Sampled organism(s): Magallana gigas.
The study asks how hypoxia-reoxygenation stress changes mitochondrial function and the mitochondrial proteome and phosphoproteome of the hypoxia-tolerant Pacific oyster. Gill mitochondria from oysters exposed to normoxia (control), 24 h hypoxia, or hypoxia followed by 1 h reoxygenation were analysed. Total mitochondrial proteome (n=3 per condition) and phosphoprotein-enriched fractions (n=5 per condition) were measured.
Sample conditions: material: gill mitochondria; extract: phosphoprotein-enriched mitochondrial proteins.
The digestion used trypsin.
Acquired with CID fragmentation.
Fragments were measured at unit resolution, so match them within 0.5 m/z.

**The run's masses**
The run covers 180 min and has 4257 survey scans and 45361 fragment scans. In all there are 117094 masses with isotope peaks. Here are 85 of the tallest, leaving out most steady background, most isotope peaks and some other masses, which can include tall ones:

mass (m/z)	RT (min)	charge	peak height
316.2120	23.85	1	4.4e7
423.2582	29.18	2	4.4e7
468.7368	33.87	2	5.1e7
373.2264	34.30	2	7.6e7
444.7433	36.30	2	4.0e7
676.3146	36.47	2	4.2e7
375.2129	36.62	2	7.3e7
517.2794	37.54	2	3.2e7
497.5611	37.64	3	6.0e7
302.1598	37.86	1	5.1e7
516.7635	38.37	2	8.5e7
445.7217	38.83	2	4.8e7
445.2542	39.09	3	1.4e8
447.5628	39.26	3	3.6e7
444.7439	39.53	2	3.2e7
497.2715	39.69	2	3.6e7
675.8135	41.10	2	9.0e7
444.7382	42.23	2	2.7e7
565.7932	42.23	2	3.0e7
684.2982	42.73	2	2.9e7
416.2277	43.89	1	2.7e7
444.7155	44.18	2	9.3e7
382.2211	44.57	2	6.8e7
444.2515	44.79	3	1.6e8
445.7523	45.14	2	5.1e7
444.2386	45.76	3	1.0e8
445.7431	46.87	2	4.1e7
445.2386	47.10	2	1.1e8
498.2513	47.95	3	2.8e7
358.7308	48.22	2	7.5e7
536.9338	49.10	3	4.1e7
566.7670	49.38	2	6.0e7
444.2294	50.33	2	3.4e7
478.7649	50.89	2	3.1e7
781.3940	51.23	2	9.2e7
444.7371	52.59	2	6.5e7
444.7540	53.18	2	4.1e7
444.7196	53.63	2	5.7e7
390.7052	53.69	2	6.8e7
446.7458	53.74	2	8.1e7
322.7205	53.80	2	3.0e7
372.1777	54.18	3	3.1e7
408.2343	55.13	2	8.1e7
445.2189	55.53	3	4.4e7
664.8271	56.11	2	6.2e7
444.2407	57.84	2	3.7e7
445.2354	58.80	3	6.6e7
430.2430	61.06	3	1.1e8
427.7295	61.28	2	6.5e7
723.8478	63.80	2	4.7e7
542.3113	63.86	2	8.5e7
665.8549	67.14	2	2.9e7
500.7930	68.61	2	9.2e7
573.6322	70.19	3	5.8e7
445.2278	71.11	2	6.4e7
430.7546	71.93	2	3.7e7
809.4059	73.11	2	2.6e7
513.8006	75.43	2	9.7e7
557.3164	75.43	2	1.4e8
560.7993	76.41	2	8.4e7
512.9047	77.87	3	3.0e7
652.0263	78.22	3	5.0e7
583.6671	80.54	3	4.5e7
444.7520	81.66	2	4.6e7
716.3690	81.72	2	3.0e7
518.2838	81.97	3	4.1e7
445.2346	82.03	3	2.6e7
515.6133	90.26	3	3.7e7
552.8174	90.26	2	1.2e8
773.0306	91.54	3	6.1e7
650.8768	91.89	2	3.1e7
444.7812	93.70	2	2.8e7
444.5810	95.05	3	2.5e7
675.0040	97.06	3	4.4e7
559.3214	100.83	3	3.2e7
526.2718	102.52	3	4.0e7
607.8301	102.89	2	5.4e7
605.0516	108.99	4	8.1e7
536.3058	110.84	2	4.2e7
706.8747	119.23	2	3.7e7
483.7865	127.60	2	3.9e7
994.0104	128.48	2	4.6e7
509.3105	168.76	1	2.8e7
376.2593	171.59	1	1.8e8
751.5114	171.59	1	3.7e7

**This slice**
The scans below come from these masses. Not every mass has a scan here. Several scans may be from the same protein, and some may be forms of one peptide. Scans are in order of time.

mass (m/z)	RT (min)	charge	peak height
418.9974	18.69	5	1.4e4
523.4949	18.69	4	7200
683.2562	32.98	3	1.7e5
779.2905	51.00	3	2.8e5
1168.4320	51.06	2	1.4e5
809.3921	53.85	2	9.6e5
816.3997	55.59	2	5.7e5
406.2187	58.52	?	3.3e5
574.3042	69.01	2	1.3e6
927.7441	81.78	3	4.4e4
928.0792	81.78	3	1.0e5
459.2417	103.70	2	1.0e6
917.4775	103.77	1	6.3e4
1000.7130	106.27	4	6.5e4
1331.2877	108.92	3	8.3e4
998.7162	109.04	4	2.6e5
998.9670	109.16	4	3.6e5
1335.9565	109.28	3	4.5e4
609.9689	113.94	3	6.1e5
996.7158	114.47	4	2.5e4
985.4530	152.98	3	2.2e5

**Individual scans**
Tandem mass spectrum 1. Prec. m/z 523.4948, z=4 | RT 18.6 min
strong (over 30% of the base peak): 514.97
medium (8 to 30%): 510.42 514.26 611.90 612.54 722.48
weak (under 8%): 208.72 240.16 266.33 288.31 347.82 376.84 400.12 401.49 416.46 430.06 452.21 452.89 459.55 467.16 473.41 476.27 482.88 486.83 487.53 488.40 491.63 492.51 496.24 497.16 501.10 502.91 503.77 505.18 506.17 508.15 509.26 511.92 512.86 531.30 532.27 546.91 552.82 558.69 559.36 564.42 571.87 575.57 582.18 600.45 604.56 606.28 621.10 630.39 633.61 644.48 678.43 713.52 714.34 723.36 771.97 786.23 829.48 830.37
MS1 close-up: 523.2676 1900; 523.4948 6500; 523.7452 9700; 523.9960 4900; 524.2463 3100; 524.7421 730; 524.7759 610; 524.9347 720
Peak assignments: y(2) at 288.31; y(4)-NH3 at 514.26; y(4) at 531.30; y(4) isotope at 532.27; y(15) 3+ at 611.90; b(12)-H2O 2+ at 722.48
Best match: EQC(cam)EKEC(cam)SHTTAVDKIR
Match probability: 0.99

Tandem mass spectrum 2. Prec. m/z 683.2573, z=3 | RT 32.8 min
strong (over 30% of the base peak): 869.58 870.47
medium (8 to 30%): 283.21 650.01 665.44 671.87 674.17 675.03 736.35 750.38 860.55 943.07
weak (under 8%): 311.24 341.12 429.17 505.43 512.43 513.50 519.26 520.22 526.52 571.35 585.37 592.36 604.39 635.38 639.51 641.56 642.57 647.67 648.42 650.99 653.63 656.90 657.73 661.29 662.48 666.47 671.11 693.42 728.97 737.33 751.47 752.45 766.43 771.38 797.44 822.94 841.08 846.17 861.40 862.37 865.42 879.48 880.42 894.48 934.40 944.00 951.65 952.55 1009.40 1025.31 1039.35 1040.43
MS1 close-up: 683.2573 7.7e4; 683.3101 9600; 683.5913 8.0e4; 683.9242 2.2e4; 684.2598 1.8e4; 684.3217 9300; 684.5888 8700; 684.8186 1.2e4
Peak assignments: a(2) at 283.21; b(2) at 311.24; y(4) at 519.26; b(5) at 592.36; b(10) 2+ at 650.01; y(5) at 693.42; y(11) 2+ at 728.97; y(6) at 750.38; y(6) isotope at 751.47; y(12) 2+ at 797.44; y(13) 2+ at 841.08; y(14)-H2O 2+ at 860.55; y(14) 2+ at 869.58; y(7) at 879.48; y(15) 2+ at 943.07; b(8) at 1009.40; y(8) at 1039.35; y(8) isotope at 1040.43
Best match: YFGSHC(cam)QEC(cam)EGC(pam)DQEK
Match probability: 0.90

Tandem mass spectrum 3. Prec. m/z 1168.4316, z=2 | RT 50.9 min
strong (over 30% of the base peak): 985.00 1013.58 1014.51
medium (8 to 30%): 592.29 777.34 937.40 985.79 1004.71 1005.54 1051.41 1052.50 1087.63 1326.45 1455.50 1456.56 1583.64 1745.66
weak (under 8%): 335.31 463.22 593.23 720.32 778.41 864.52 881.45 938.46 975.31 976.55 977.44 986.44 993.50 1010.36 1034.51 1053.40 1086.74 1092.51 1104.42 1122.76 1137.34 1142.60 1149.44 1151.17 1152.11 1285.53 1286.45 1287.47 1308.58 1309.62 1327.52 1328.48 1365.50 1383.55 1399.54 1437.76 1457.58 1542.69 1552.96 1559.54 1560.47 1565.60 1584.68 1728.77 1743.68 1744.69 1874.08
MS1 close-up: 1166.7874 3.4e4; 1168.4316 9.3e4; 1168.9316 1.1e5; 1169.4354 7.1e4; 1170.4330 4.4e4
Peak assignments: y(2) at 335.31; y(3) at 463.22; y(4) at 592.29; y(5) at 720.32; y(6) at 777.34; y(6) isotope at 778.41; b(7) at 881.45; y(7) at 937.40; y(7) isotope at 938.46; y(15) 2+ at 985.00; b(8)-NH3 at 993.50; b(8) at 1010.36; y(16) 2+ at 1013.58; y(8)-NH3 at 1034.51; y(8) at 1051.41; y(8) isotope at 1052.50; y(9)-NH3 at 1149.44; b(10) at 1285.53; b(10) isotope at 1286.45; y(10)-H2O at 1308.58; y(10) at 1326.45; y(10) isotope at 1327.52; b(11) at 1399.54; y(11) at 1455.50; y(11) isotope at 1456.56; b(12) at 1559.54; y(12)-H2O at 1565.60; y(12) at 1583.64; y(12) isotope at 1584.68; y(13) at 1743.68; b(14) at 1744.69; b(14) isotope at 1745.66
Best match: YFGPQC(cam)QEC(cam)DNC(cam)GQEQC(cam)R
Match probability: 0.99

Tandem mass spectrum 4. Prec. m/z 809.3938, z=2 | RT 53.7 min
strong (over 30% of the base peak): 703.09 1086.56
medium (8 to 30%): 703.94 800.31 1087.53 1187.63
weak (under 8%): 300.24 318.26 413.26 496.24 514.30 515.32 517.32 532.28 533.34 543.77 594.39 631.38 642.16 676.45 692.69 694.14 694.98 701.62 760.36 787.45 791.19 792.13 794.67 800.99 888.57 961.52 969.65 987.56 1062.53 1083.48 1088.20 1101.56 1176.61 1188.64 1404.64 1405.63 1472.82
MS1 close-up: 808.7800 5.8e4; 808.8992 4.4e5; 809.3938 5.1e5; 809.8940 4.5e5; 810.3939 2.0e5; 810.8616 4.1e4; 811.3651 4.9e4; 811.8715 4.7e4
Peak assignments: b(4)-H2O at 413.26; b(5)-H2O at 514.30; b(5)-H2O isotope at 515.32; y(4) at 517.32; b(5) at 532.28; b(5) isotope at 533.34; y(10) 2+ at 594.39; y(5) at 631.38; y(12) 2+ at 701.62; y(6) at 760.36; prec-H2O 2+ at 800.31; b(9) at 987.56; b(10)-H2O at 1083.48; y(9) at 1086.56; y(9) isotope at 1087.53; b(10) at 1101.56; y(10) at 1187.63; y(10) isotope at 1188.64
Best match: TDTLTPTQENPC(cam)LK
Match probability: 0.99

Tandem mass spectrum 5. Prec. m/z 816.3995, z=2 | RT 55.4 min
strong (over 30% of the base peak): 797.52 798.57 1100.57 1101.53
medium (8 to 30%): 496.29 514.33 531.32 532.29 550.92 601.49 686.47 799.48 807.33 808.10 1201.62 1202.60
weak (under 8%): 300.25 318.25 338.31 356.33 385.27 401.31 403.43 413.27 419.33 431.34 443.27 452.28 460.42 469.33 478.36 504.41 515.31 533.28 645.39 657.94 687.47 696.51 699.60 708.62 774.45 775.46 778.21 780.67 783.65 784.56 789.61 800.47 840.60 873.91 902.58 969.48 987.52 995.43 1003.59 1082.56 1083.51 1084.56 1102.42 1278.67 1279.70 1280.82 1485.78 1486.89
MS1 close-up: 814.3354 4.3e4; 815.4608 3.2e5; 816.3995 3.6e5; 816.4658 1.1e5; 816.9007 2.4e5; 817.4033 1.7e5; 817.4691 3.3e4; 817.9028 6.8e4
Compared with scan 4, this peptide measures about 14.01 Da heavier. Recurring here: scan 4's b(5) and b(9). Moved by the same mass: scan 4's y(4) to 531.32, y(5) to 645.39, y(6) to 774.45, y(9) to 1100.57, y(10) to 1201.62.
Peak assignments: b(3)-H2O at 300.25; b(3) at 318.25; b(4)-H2O at 413.27; b(4) at 431.34; b(5)-H2O or y(4)-NH3 at 514.33; y(4) at 531.32; b(5) at 532.29; b(5) isotope at 533.28; y(9) 2+ at 550.92; y(10) 2+ at 601.49; y(5) at 645.39; y(11) 2+ at 657.94; y(12) 2+ at 708.62; y(6) at 774.45; y(6) isotope at 775.46; prec-H2O 2+ at 807.33; y(7) at 902.58; b(9)-H2O at 969.48; b(9) at 987.52; y(8) at 1003.59; y(9)-H2O at 1082.56; y(9) at 1100.57; y(10) at 1201.62; y(10) isotope at 1202.60; b(13) at 1485.78; b(13) isotope at 1486.89
Best match: TDTLTPTQENPC(pam)LK
Match probability: 0.70

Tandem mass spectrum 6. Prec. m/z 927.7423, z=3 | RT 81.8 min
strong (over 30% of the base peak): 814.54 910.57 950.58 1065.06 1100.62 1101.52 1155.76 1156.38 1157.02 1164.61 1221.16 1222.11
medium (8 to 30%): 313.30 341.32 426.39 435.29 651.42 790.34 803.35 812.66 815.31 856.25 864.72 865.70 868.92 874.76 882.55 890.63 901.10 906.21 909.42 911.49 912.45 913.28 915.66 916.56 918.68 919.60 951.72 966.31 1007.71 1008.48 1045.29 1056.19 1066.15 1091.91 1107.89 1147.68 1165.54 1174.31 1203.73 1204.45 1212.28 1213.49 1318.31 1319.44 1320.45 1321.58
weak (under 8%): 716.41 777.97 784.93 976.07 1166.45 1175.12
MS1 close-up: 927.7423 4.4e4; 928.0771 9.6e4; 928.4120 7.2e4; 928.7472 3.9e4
Peak assignments: b(4) at 341.32; y(4) at 435.29; y(6) at 651.42; y(13) 2+ at 716.41; y(14) 2+ at 784.93; b(15) 2+ at 790.34; y(7) at 814.54; b(9) at 882.55; b(17) 2+ at 890.63; y(17) 2+ at 950.58; y(19) 2+ at 1065.06; y(20) 2+ at 1100.62; y(21)-H2O 2+ at 1155.76; y(21) 2+ at 1164.61; b(22) 2+ at 1174.31; y(11) at 1203.73; y(22) 2+ at 1221.16; b(25) 2+ at 1318.31
Best match: LGGILQANDGNC(cam)HLDSNGMYTDSSNK
Match probability: 0.99

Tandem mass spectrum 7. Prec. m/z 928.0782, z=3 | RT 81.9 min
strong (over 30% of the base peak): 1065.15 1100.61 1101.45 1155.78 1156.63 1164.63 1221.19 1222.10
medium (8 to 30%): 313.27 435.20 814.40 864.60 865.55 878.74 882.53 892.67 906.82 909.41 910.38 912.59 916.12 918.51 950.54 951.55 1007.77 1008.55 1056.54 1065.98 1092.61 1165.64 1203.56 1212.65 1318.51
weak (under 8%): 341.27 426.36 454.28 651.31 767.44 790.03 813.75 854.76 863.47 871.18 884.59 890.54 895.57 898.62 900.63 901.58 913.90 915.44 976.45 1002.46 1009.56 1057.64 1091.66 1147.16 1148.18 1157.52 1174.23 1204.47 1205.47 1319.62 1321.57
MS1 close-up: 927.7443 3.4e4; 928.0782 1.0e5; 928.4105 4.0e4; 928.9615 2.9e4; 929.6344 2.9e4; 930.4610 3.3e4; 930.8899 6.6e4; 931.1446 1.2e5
Peak assignments: a(4) at 313.27; b(4) at 341.27; a(5) at 426.36; y(4) at 435.20; b(5) at 454.28; y(6) at 651.31; b(8) at 767.44; b(15) 2+ at 790.03; y(7) at 814.40; b(9)-H2O or y(15) 2+ at 864.60; y(24) 3+ at 871.18; b(9) at 882.53; b(17) 2+ at 890.54; y(17) 2+ at 950.54; y(9) at 1002.46; y(18) 2+ at 1007.77; y(19) 2+ at 1065.15; y(20) 2+ at 1100.61; y(21)-H2O 2+ at 1155.78; y(21) 2+ at 1164.63; b(22) 2+ at 1174.23; y(11) at 1203.56; y(11) isotope at 1204.47; y(22) 2+ at 1221.19; y(12) at 1318.51; y(12) isotope at 1319.62
Best match: LGGILQANDGNC(cam)HLDSNGMYTDSSNK selected as M+1
Match probability: 0.99

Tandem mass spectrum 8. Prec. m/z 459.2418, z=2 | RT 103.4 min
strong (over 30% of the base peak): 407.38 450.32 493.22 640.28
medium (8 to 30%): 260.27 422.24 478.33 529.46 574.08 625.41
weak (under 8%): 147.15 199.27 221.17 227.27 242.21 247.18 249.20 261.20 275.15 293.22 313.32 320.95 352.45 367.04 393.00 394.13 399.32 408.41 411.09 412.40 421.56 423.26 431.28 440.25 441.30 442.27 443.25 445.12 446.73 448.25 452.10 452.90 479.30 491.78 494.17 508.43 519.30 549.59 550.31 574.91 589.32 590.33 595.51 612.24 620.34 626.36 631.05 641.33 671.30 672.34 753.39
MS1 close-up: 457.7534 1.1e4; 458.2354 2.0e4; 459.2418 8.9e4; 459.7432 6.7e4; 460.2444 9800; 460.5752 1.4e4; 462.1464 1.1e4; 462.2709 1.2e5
Peak assignments: y(2) at 260.27; b(2)-H2O at 275.15; y(5) 2+ at 313.32; y(3) at 407.38; y(3) isotope at 408.41; b(3)-H2O at 422.24; b(3)-H2O isotope at 423.26; b(3) at 440.25; prec-H2O 2+ at 450.32; y(4) at 478.33; y(4) isotope at 479.30; b(4)-H2O at 493.22; b(4)-H2O isotope at 494.17; y(5) at 625.41; y(5) isotope at 626.36; b(5)-H2O at 640.28; b(6)-H2O at 753.39
Best match: EYFAFLK
Match probability: 0.95

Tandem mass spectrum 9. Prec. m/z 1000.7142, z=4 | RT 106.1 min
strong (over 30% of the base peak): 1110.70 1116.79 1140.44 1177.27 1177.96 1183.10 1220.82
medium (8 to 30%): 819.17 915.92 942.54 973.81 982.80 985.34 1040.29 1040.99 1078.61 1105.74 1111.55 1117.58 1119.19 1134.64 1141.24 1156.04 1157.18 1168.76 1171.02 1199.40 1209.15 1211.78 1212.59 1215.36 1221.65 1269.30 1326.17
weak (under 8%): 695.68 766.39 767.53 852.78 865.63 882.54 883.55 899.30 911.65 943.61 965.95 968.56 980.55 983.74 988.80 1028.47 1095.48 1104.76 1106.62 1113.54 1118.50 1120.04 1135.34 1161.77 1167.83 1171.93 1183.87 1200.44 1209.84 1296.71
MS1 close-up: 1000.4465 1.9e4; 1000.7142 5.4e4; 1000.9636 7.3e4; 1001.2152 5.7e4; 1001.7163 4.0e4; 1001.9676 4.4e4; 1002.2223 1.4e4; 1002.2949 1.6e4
Peak assignments: y(15) 2+ at 819.17; b(9) at 882.54; y(9) at 942.54; y(9) isotope at 943.61; y(10) at 1105.74; y(10) isotope at 1106.62; y(20) 2+ at 1110.70; y(30) 3+ at 1116.79; y(31) 3+ at 1140.44; y(22) 2+ at 1211.78; y(11) at 1220.82; y(11) isotope at 1221.65; y(23) 2+ at 1269.30
Best match: LGGILQANDGNC(cam)HLDSN(deam)GM(ox)YTDSSNKDYPSLSQIAVK
Match probability: 0.60
Other possibilities: LGGILQANDGNC(cam)HLDSNGM(ox)YTDSSN(deam)KDYPSLSQIAVK (prob. 0.05)
The doubt is over which residue is modified.

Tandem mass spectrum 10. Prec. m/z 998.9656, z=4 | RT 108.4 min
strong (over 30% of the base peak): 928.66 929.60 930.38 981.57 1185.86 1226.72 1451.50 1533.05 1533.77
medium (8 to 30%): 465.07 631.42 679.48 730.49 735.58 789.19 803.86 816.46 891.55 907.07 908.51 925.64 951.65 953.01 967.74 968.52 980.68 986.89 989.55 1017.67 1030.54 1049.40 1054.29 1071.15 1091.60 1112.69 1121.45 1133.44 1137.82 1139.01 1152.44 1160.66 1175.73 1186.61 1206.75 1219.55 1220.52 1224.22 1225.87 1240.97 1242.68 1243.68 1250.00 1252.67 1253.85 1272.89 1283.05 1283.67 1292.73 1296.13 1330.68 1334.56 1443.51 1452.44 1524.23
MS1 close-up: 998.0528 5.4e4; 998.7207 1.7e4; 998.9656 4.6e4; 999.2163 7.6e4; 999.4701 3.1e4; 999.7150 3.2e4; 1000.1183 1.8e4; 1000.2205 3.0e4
Peak assignments: y(9) 2+ at 465.07; y(6) at 631.42; b(7) at 679.48; b(9)-NH3 at 891.55; b(9) at 908.51; y(9) at 928.66; y(9) isotope at 929.60; b(19)-H2O 2+ at 980.68; b(19) 2+ at 989.55; b(20) 2+ at 1071.15; y(10) at 1091.60; b(21)-H2O 2+ at 1112.69; b(21) 2+ at 1121.45; b(22) 2+ at 1185.86; y(11) at 1206.75; b(27) 2+ at 1451.50; b(28)-H2O 2+ at 1524.23; b(28) 2+ at 1533.05
Best match: LGGIIQPNDGN(deam)C(cam)HLSPDGMYTESSNQDYPSISQVAVK
Match probability: 0.45
Other possibilities: LGGIIQPN(deam)DGNC(cam)HLSPDGMYTESSNQDYPSISQVAVK (prob. 0.15); LGGIIQPNDGNC(cam)HLSPDGMYTESSNQDYPSISQVAVK selected as M+1 (prob. 0.05); LGGIIQPNDGNC(cam)HLSPDGMYTESSN(deam)QDYPSISQVAVK (prob. 0.05)

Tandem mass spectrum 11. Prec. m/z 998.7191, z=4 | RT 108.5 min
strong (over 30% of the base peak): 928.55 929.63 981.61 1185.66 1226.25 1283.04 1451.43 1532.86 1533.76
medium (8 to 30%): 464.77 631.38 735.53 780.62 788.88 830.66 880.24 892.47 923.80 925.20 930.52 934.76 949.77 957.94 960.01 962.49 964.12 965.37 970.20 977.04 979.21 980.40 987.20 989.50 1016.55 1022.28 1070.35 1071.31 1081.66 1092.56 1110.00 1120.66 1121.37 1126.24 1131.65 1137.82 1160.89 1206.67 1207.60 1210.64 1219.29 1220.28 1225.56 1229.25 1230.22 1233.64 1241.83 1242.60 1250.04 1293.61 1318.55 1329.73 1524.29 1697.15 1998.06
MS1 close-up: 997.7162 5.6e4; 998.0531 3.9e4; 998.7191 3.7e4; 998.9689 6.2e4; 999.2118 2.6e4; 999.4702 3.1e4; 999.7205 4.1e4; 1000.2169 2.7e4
Peak assignments: y(9) 2+ at 464.77; y(6) at 631.38; b(15) 2+ at 788.88; b(18) 2+ at 923.80; y(9) at 928.55; y(9) isotope at 929.63; b(20) 2+ at 1070.35; b(21) 2+ at 1121.37; y(31) 3+ at 1137.82; b(22) 2+ at 1185.66; y(11) at 1206.67; y(11) isotope at 1207.60; b(23)-H2O 2+ at 1220.28; b(23) 2+ at 1229.25; b(25) 2+ at 1329.73; b(27) 2+ at 1451.43; b(28) 2+ at 1532.86
Best match: LGGIIQPNDGNC(cam)HLSPDGMYTESSNQDYPSISQVAVK
Match probability: 0.90

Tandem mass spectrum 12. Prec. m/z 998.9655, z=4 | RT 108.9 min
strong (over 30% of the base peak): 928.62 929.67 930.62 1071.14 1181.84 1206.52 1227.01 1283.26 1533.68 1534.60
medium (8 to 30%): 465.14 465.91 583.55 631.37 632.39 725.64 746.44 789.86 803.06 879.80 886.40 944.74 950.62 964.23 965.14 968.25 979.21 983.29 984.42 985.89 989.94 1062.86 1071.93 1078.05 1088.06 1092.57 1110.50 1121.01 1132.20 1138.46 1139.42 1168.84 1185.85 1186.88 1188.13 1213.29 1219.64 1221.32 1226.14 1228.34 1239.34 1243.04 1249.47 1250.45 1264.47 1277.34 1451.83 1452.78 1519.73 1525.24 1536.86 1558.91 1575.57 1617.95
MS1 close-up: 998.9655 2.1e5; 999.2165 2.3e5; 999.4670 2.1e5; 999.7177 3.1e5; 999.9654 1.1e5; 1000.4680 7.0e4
Peak assignments: y(6) at 631.37; y(9) at 928.62; b(21) 2+ at 1121.01; b(22) 2+ at 1185.85; y(11) at 1206.52; b(12) at 1239.34; y(28)-H2O 2+ at 1533.68
Best match: LGGIIQPNDGNC(cam)HLSPDGMYTESSNQDYPSISQVAVK selected as M+1
Match probability: 0.35
Other possibilities: LGGIIQPNDGNC(cam)HLSPDGMYTESSN(deam)QDYPSISQVAVK (prob. 0.10)

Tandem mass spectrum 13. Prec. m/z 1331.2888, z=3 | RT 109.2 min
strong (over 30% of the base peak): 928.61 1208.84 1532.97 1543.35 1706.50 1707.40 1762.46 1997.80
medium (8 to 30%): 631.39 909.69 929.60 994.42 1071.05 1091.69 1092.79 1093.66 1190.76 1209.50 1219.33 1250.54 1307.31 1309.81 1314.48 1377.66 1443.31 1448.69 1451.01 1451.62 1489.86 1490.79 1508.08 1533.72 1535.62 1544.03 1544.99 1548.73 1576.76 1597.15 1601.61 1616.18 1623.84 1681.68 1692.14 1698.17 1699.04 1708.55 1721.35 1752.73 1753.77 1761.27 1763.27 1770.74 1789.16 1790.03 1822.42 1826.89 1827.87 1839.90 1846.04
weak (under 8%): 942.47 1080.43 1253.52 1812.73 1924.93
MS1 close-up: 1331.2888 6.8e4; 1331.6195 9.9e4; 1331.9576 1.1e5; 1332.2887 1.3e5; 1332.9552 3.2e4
Same neutral mass as scan 11, in a different charge state. Shared peaks include that scan's b(27) 2+, b(28) 2+, y(6) and y(9).
Peak assignments: y(6) at 631.39; y(9) at 928.61; y(9) isotope at 929.60; y(10) at 1091.69; y(22) 2+ at 1208.84; b(27) 2+ at 1451.62; b(14) at 1489.86; b(14) isotope at 1490.79; b(28) 2+ at 1532.97; b(15) at 1576.76; b(31) 2+ at 1681.68; b(33) 2+ at 1789.16; b(18) at 1846.04
Best match: LGGIIQPNDGNC(cam)HLSPDGMYTESSNQDYPSISQVAVK
Match probability: 0.90

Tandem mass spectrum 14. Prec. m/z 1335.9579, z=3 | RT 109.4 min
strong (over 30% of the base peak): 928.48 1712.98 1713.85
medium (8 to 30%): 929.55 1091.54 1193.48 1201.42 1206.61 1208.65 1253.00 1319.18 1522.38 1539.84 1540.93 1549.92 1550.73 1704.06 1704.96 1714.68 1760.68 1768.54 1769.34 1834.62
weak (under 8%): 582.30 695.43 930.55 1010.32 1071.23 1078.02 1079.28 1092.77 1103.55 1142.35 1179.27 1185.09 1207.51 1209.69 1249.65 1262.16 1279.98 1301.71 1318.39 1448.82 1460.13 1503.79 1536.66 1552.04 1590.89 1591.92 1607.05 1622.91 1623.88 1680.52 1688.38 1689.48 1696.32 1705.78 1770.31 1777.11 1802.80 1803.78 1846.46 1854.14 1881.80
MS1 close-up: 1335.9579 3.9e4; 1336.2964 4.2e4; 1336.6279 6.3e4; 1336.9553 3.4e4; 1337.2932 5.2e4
Peak assignments: b(6) at 582.30; y(9) at 928.48; y(9) isotope at 929.55; y(10) at 1091.54; y(11) at 1206.61; y(11) isotope at 1207.51; y(22) 2+ at 1208.65; y(13) at 1448.82; b(14) at 1503.79; b(28) 2+ at 1539.84; y(28) 2+ at 1549.92; b(15) at 1590.89; b(15) isotope at 1591.92; b(31) 2+ at 1688.38; y(31)-H2O 2+ or y(31)-NH3 2+ at 1704.06; y(31) 2+ at 1712.98; b(17) at 1802.80; b(17) isotope at 1803.78
Best match: LGGIIQPNDGNC(pam)HLSPDGMYTESSNQDYPSISQVAVK
Match probability: 0.35

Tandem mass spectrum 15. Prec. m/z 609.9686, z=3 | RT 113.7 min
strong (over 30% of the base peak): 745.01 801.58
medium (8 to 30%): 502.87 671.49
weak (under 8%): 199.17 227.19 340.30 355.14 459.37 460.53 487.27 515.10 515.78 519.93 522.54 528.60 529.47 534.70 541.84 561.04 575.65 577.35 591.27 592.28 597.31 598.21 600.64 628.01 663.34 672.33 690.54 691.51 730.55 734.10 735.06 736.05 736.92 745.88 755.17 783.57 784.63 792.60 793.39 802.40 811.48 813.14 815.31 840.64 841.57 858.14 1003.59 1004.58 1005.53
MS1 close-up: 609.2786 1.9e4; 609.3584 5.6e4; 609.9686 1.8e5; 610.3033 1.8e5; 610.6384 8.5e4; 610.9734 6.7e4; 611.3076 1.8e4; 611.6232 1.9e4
Peak assignments: a(2) at 199.17; b(2) at 227.19; b(3) at 340.30; b(4) at 487.27; y(10) 2+ at 519.93; y(11) 2+ at 577.35; y(12) 2+ at 628.01; y(13) 2+ at 671.49; y(14) 2+ at 745.01; y(15) 2+ at 801.58; b(15) 2+ at 813.14; y(16) 2+ at 858.14
Best match: LLLFSTDSGFHYAGDGK
Match probability: 0.99

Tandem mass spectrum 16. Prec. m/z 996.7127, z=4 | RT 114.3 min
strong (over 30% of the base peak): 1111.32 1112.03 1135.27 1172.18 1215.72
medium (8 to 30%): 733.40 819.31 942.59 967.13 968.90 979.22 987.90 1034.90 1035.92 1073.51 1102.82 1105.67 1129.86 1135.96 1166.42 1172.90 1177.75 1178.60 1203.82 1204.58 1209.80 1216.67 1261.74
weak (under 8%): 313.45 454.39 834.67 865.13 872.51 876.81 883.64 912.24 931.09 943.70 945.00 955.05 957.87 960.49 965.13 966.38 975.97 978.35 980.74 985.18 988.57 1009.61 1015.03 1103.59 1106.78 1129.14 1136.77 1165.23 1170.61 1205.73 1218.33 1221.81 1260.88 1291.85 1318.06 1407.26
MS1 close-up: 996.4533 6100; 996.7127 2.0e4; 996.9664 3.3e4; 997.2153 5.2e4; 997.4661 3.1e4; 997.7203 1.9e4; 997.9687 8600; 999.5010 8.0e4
Peak assignments: b(5) at 454.39; y(15) 2+ at 819.31; y(9) at 942.59; y(9) isotope at 943.70; b(19)-H2O 2+ at 975.97; b(19) 2+ at 985.18; y(28) 3+ at 1034.90; y(20) 2+ at 1102.82; y(10) at 1105.67; y(10) isotope at 1106.78; y(30) 3+ at 1111.32; y(31) 3+ at 1135.27; y(32) 3+ at 1177.75; y(22) 2+ at 1203.82; b(24) 2+ at 1261.74
Best match: LGGILQANDGNC(cam)HLDSN(deam)GMYTDSSNKDYPSLSQIAVK
Match probability: 0.50
Other possibilities: LGGILQANDGNC(cam)HLDSNGMYTDSSN(deam)KDYPSLSQIAVK (prob. 0.10)
The doubt is over which residue is modified.

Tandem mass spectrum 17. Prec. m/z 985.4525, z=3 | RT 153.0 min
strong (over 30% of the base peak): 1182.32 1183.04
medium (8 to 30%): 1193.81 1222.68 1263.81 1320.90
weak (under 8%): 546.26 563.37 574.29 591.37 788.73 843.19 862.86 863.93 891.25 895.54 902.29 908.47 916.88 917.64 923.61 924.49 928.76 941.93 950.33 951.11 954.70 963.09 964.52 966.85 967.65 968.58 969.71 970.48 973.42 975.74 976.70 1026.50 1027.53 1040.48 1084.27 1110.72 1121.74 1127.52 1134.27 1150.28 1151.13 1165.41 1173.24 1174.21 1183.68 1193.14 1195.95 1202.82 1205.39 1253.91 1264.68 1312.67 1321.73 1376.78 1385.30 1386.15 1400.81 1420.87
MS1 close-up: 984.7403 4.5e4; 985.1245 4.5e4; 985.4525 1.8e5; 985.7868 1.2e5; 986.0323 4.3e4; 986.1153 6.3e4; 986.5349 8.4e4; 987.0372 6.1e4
Peak assignments: b(5)-NH3 at 574.29; b(5) at 591.37; y(18) 2+ at 1084.27; y(20) 2+ at 1182.32; y(21) 2+ at 1263.81; y(22) 2+ at 1320.90; y(23) 2+ at 1385.30
Best match: LAENYPVDLYYLM(ox)DLSNSMADDKEK selected as M+1
Match probability: 0.50
Other possibilities: LAENYPVDLYYLMDLSNSM(ox)ADDKEK selected as M+1 (prob. 0.35)
The doubt is over which residue is modified.

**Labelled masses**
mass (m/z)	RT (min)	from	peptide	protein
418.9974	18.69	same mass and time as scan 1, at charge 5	EQC(cam)EKEC(cam)SHTTAVDKIR	Integrin beta (A0A8W8MDA9)
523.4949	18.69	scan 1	EQC(cam)EKEC(cam)SHTTAVDKIR	Integrin beta (A0A8W8MDA9)
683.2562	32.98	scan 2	YFGSHC(cam)QEC(cam)EGC(pam)DQEK	Integrin beta (A0A8W8MDA9)
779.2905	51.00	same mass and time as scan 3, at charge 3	YFGPQC(cam)QEC(cam)DNC(cam)GQEQC(cam)R	Integrin beta (A0A8W8MDA9)
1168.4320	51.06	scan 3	YFGPQC(cam)QEC(cam)DNC(cam)GQEQC(cam)R	Integrin beta (A0A8W8MDA9)
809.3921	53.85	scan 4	TDTLTPTQENPC(cam)LK	Integrin beta (A0A8W8MDA9)
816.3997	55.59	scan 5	TDTLTPTQENPC(pam)LK (uncertain)	Integrin beta (A0A8W8MDA9), if the peptide is right
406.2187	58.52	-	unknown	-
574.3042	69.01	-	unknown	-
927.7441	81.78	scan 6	LGGILQANDGNC(cam)HLDSNGMYTDSSNK	Integrin beta (A0A8W8MDA9)
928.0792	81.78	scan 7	LGGILQANDGNC(cam)HLDSNGMYTDSSNK selected as M+1	Integrin beta (A0A8W8MDA9)
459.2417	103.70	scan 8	EYFAFLK	Integrin beta (A0A8W8MDA9)
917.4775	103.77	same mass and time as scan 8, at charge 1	EYFAFLK	Integrin beta (A0A8W8MDA9)
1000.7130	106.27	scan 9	LGGILQANDGNC(cam)HLDSN(deam)GM(ox)YTDSSNKDYPSLSQIAVK (uncertain)	Integrin beta (A0A8W8MDA9), if the peptide is right
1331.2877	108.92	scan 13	LGGIIQPNDGNC(cam)HLSPDGMYTESSNQDYPSISQVAVK	Integrin beta (A0A8W8MDA9)
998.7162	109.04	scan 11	LGGIIQPNDGNC(cam)HLSPDGMYTESSNQDYPSISQVAVK	Integrin beta (A0A8W8MDA9)
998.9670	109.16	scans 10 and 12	LGGIIQPNDGN(deam)C(cam)HLSPDGMYTESSNQDYPSISQVAVK (only a guess)	Integrin beta (A0A8W8MDA9), if the peptide is right
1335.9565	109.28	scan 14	LGGIIQPNDGNC(pam)HLSPDGMYTESSNQDYPSISQVAVK (only a guess)	Integrin beta (A0A8W8MDA9), if the peptide is right
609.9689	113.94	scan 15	LLLFSTDSGFHYAGDGK	Integrin beta (A0A8W8MDA9)
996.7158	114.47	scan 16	LGGILQANDGNC(cam)HLDSN(deam)GMYTDSSNKDYPSLSQIAVK (uncertain)	Integrin beta (A0A8W8MDA9), if the peptide is right
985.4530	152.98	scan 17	LAENYPVDLYYLM(ox)DLSNSMADDKEK selected as M+1 (site uncertain)	Integrin beta (A0A8W8MDA9)

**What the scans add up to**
- Scans 1, 2, 3, 4, 6, 7, 8, 11, 13, 15 and 17: 9 peptides of Integrin beta (A0A8W8MDA9, Magallana gigas). These scans cover residues 12-54, 369-384, 498-504, 592-605, 706-730, 857-893, 1197-1214 and 1233-1249 of its 1361 residues. Scans 5, 9, 10, 12, 14 and 16 may belong here too.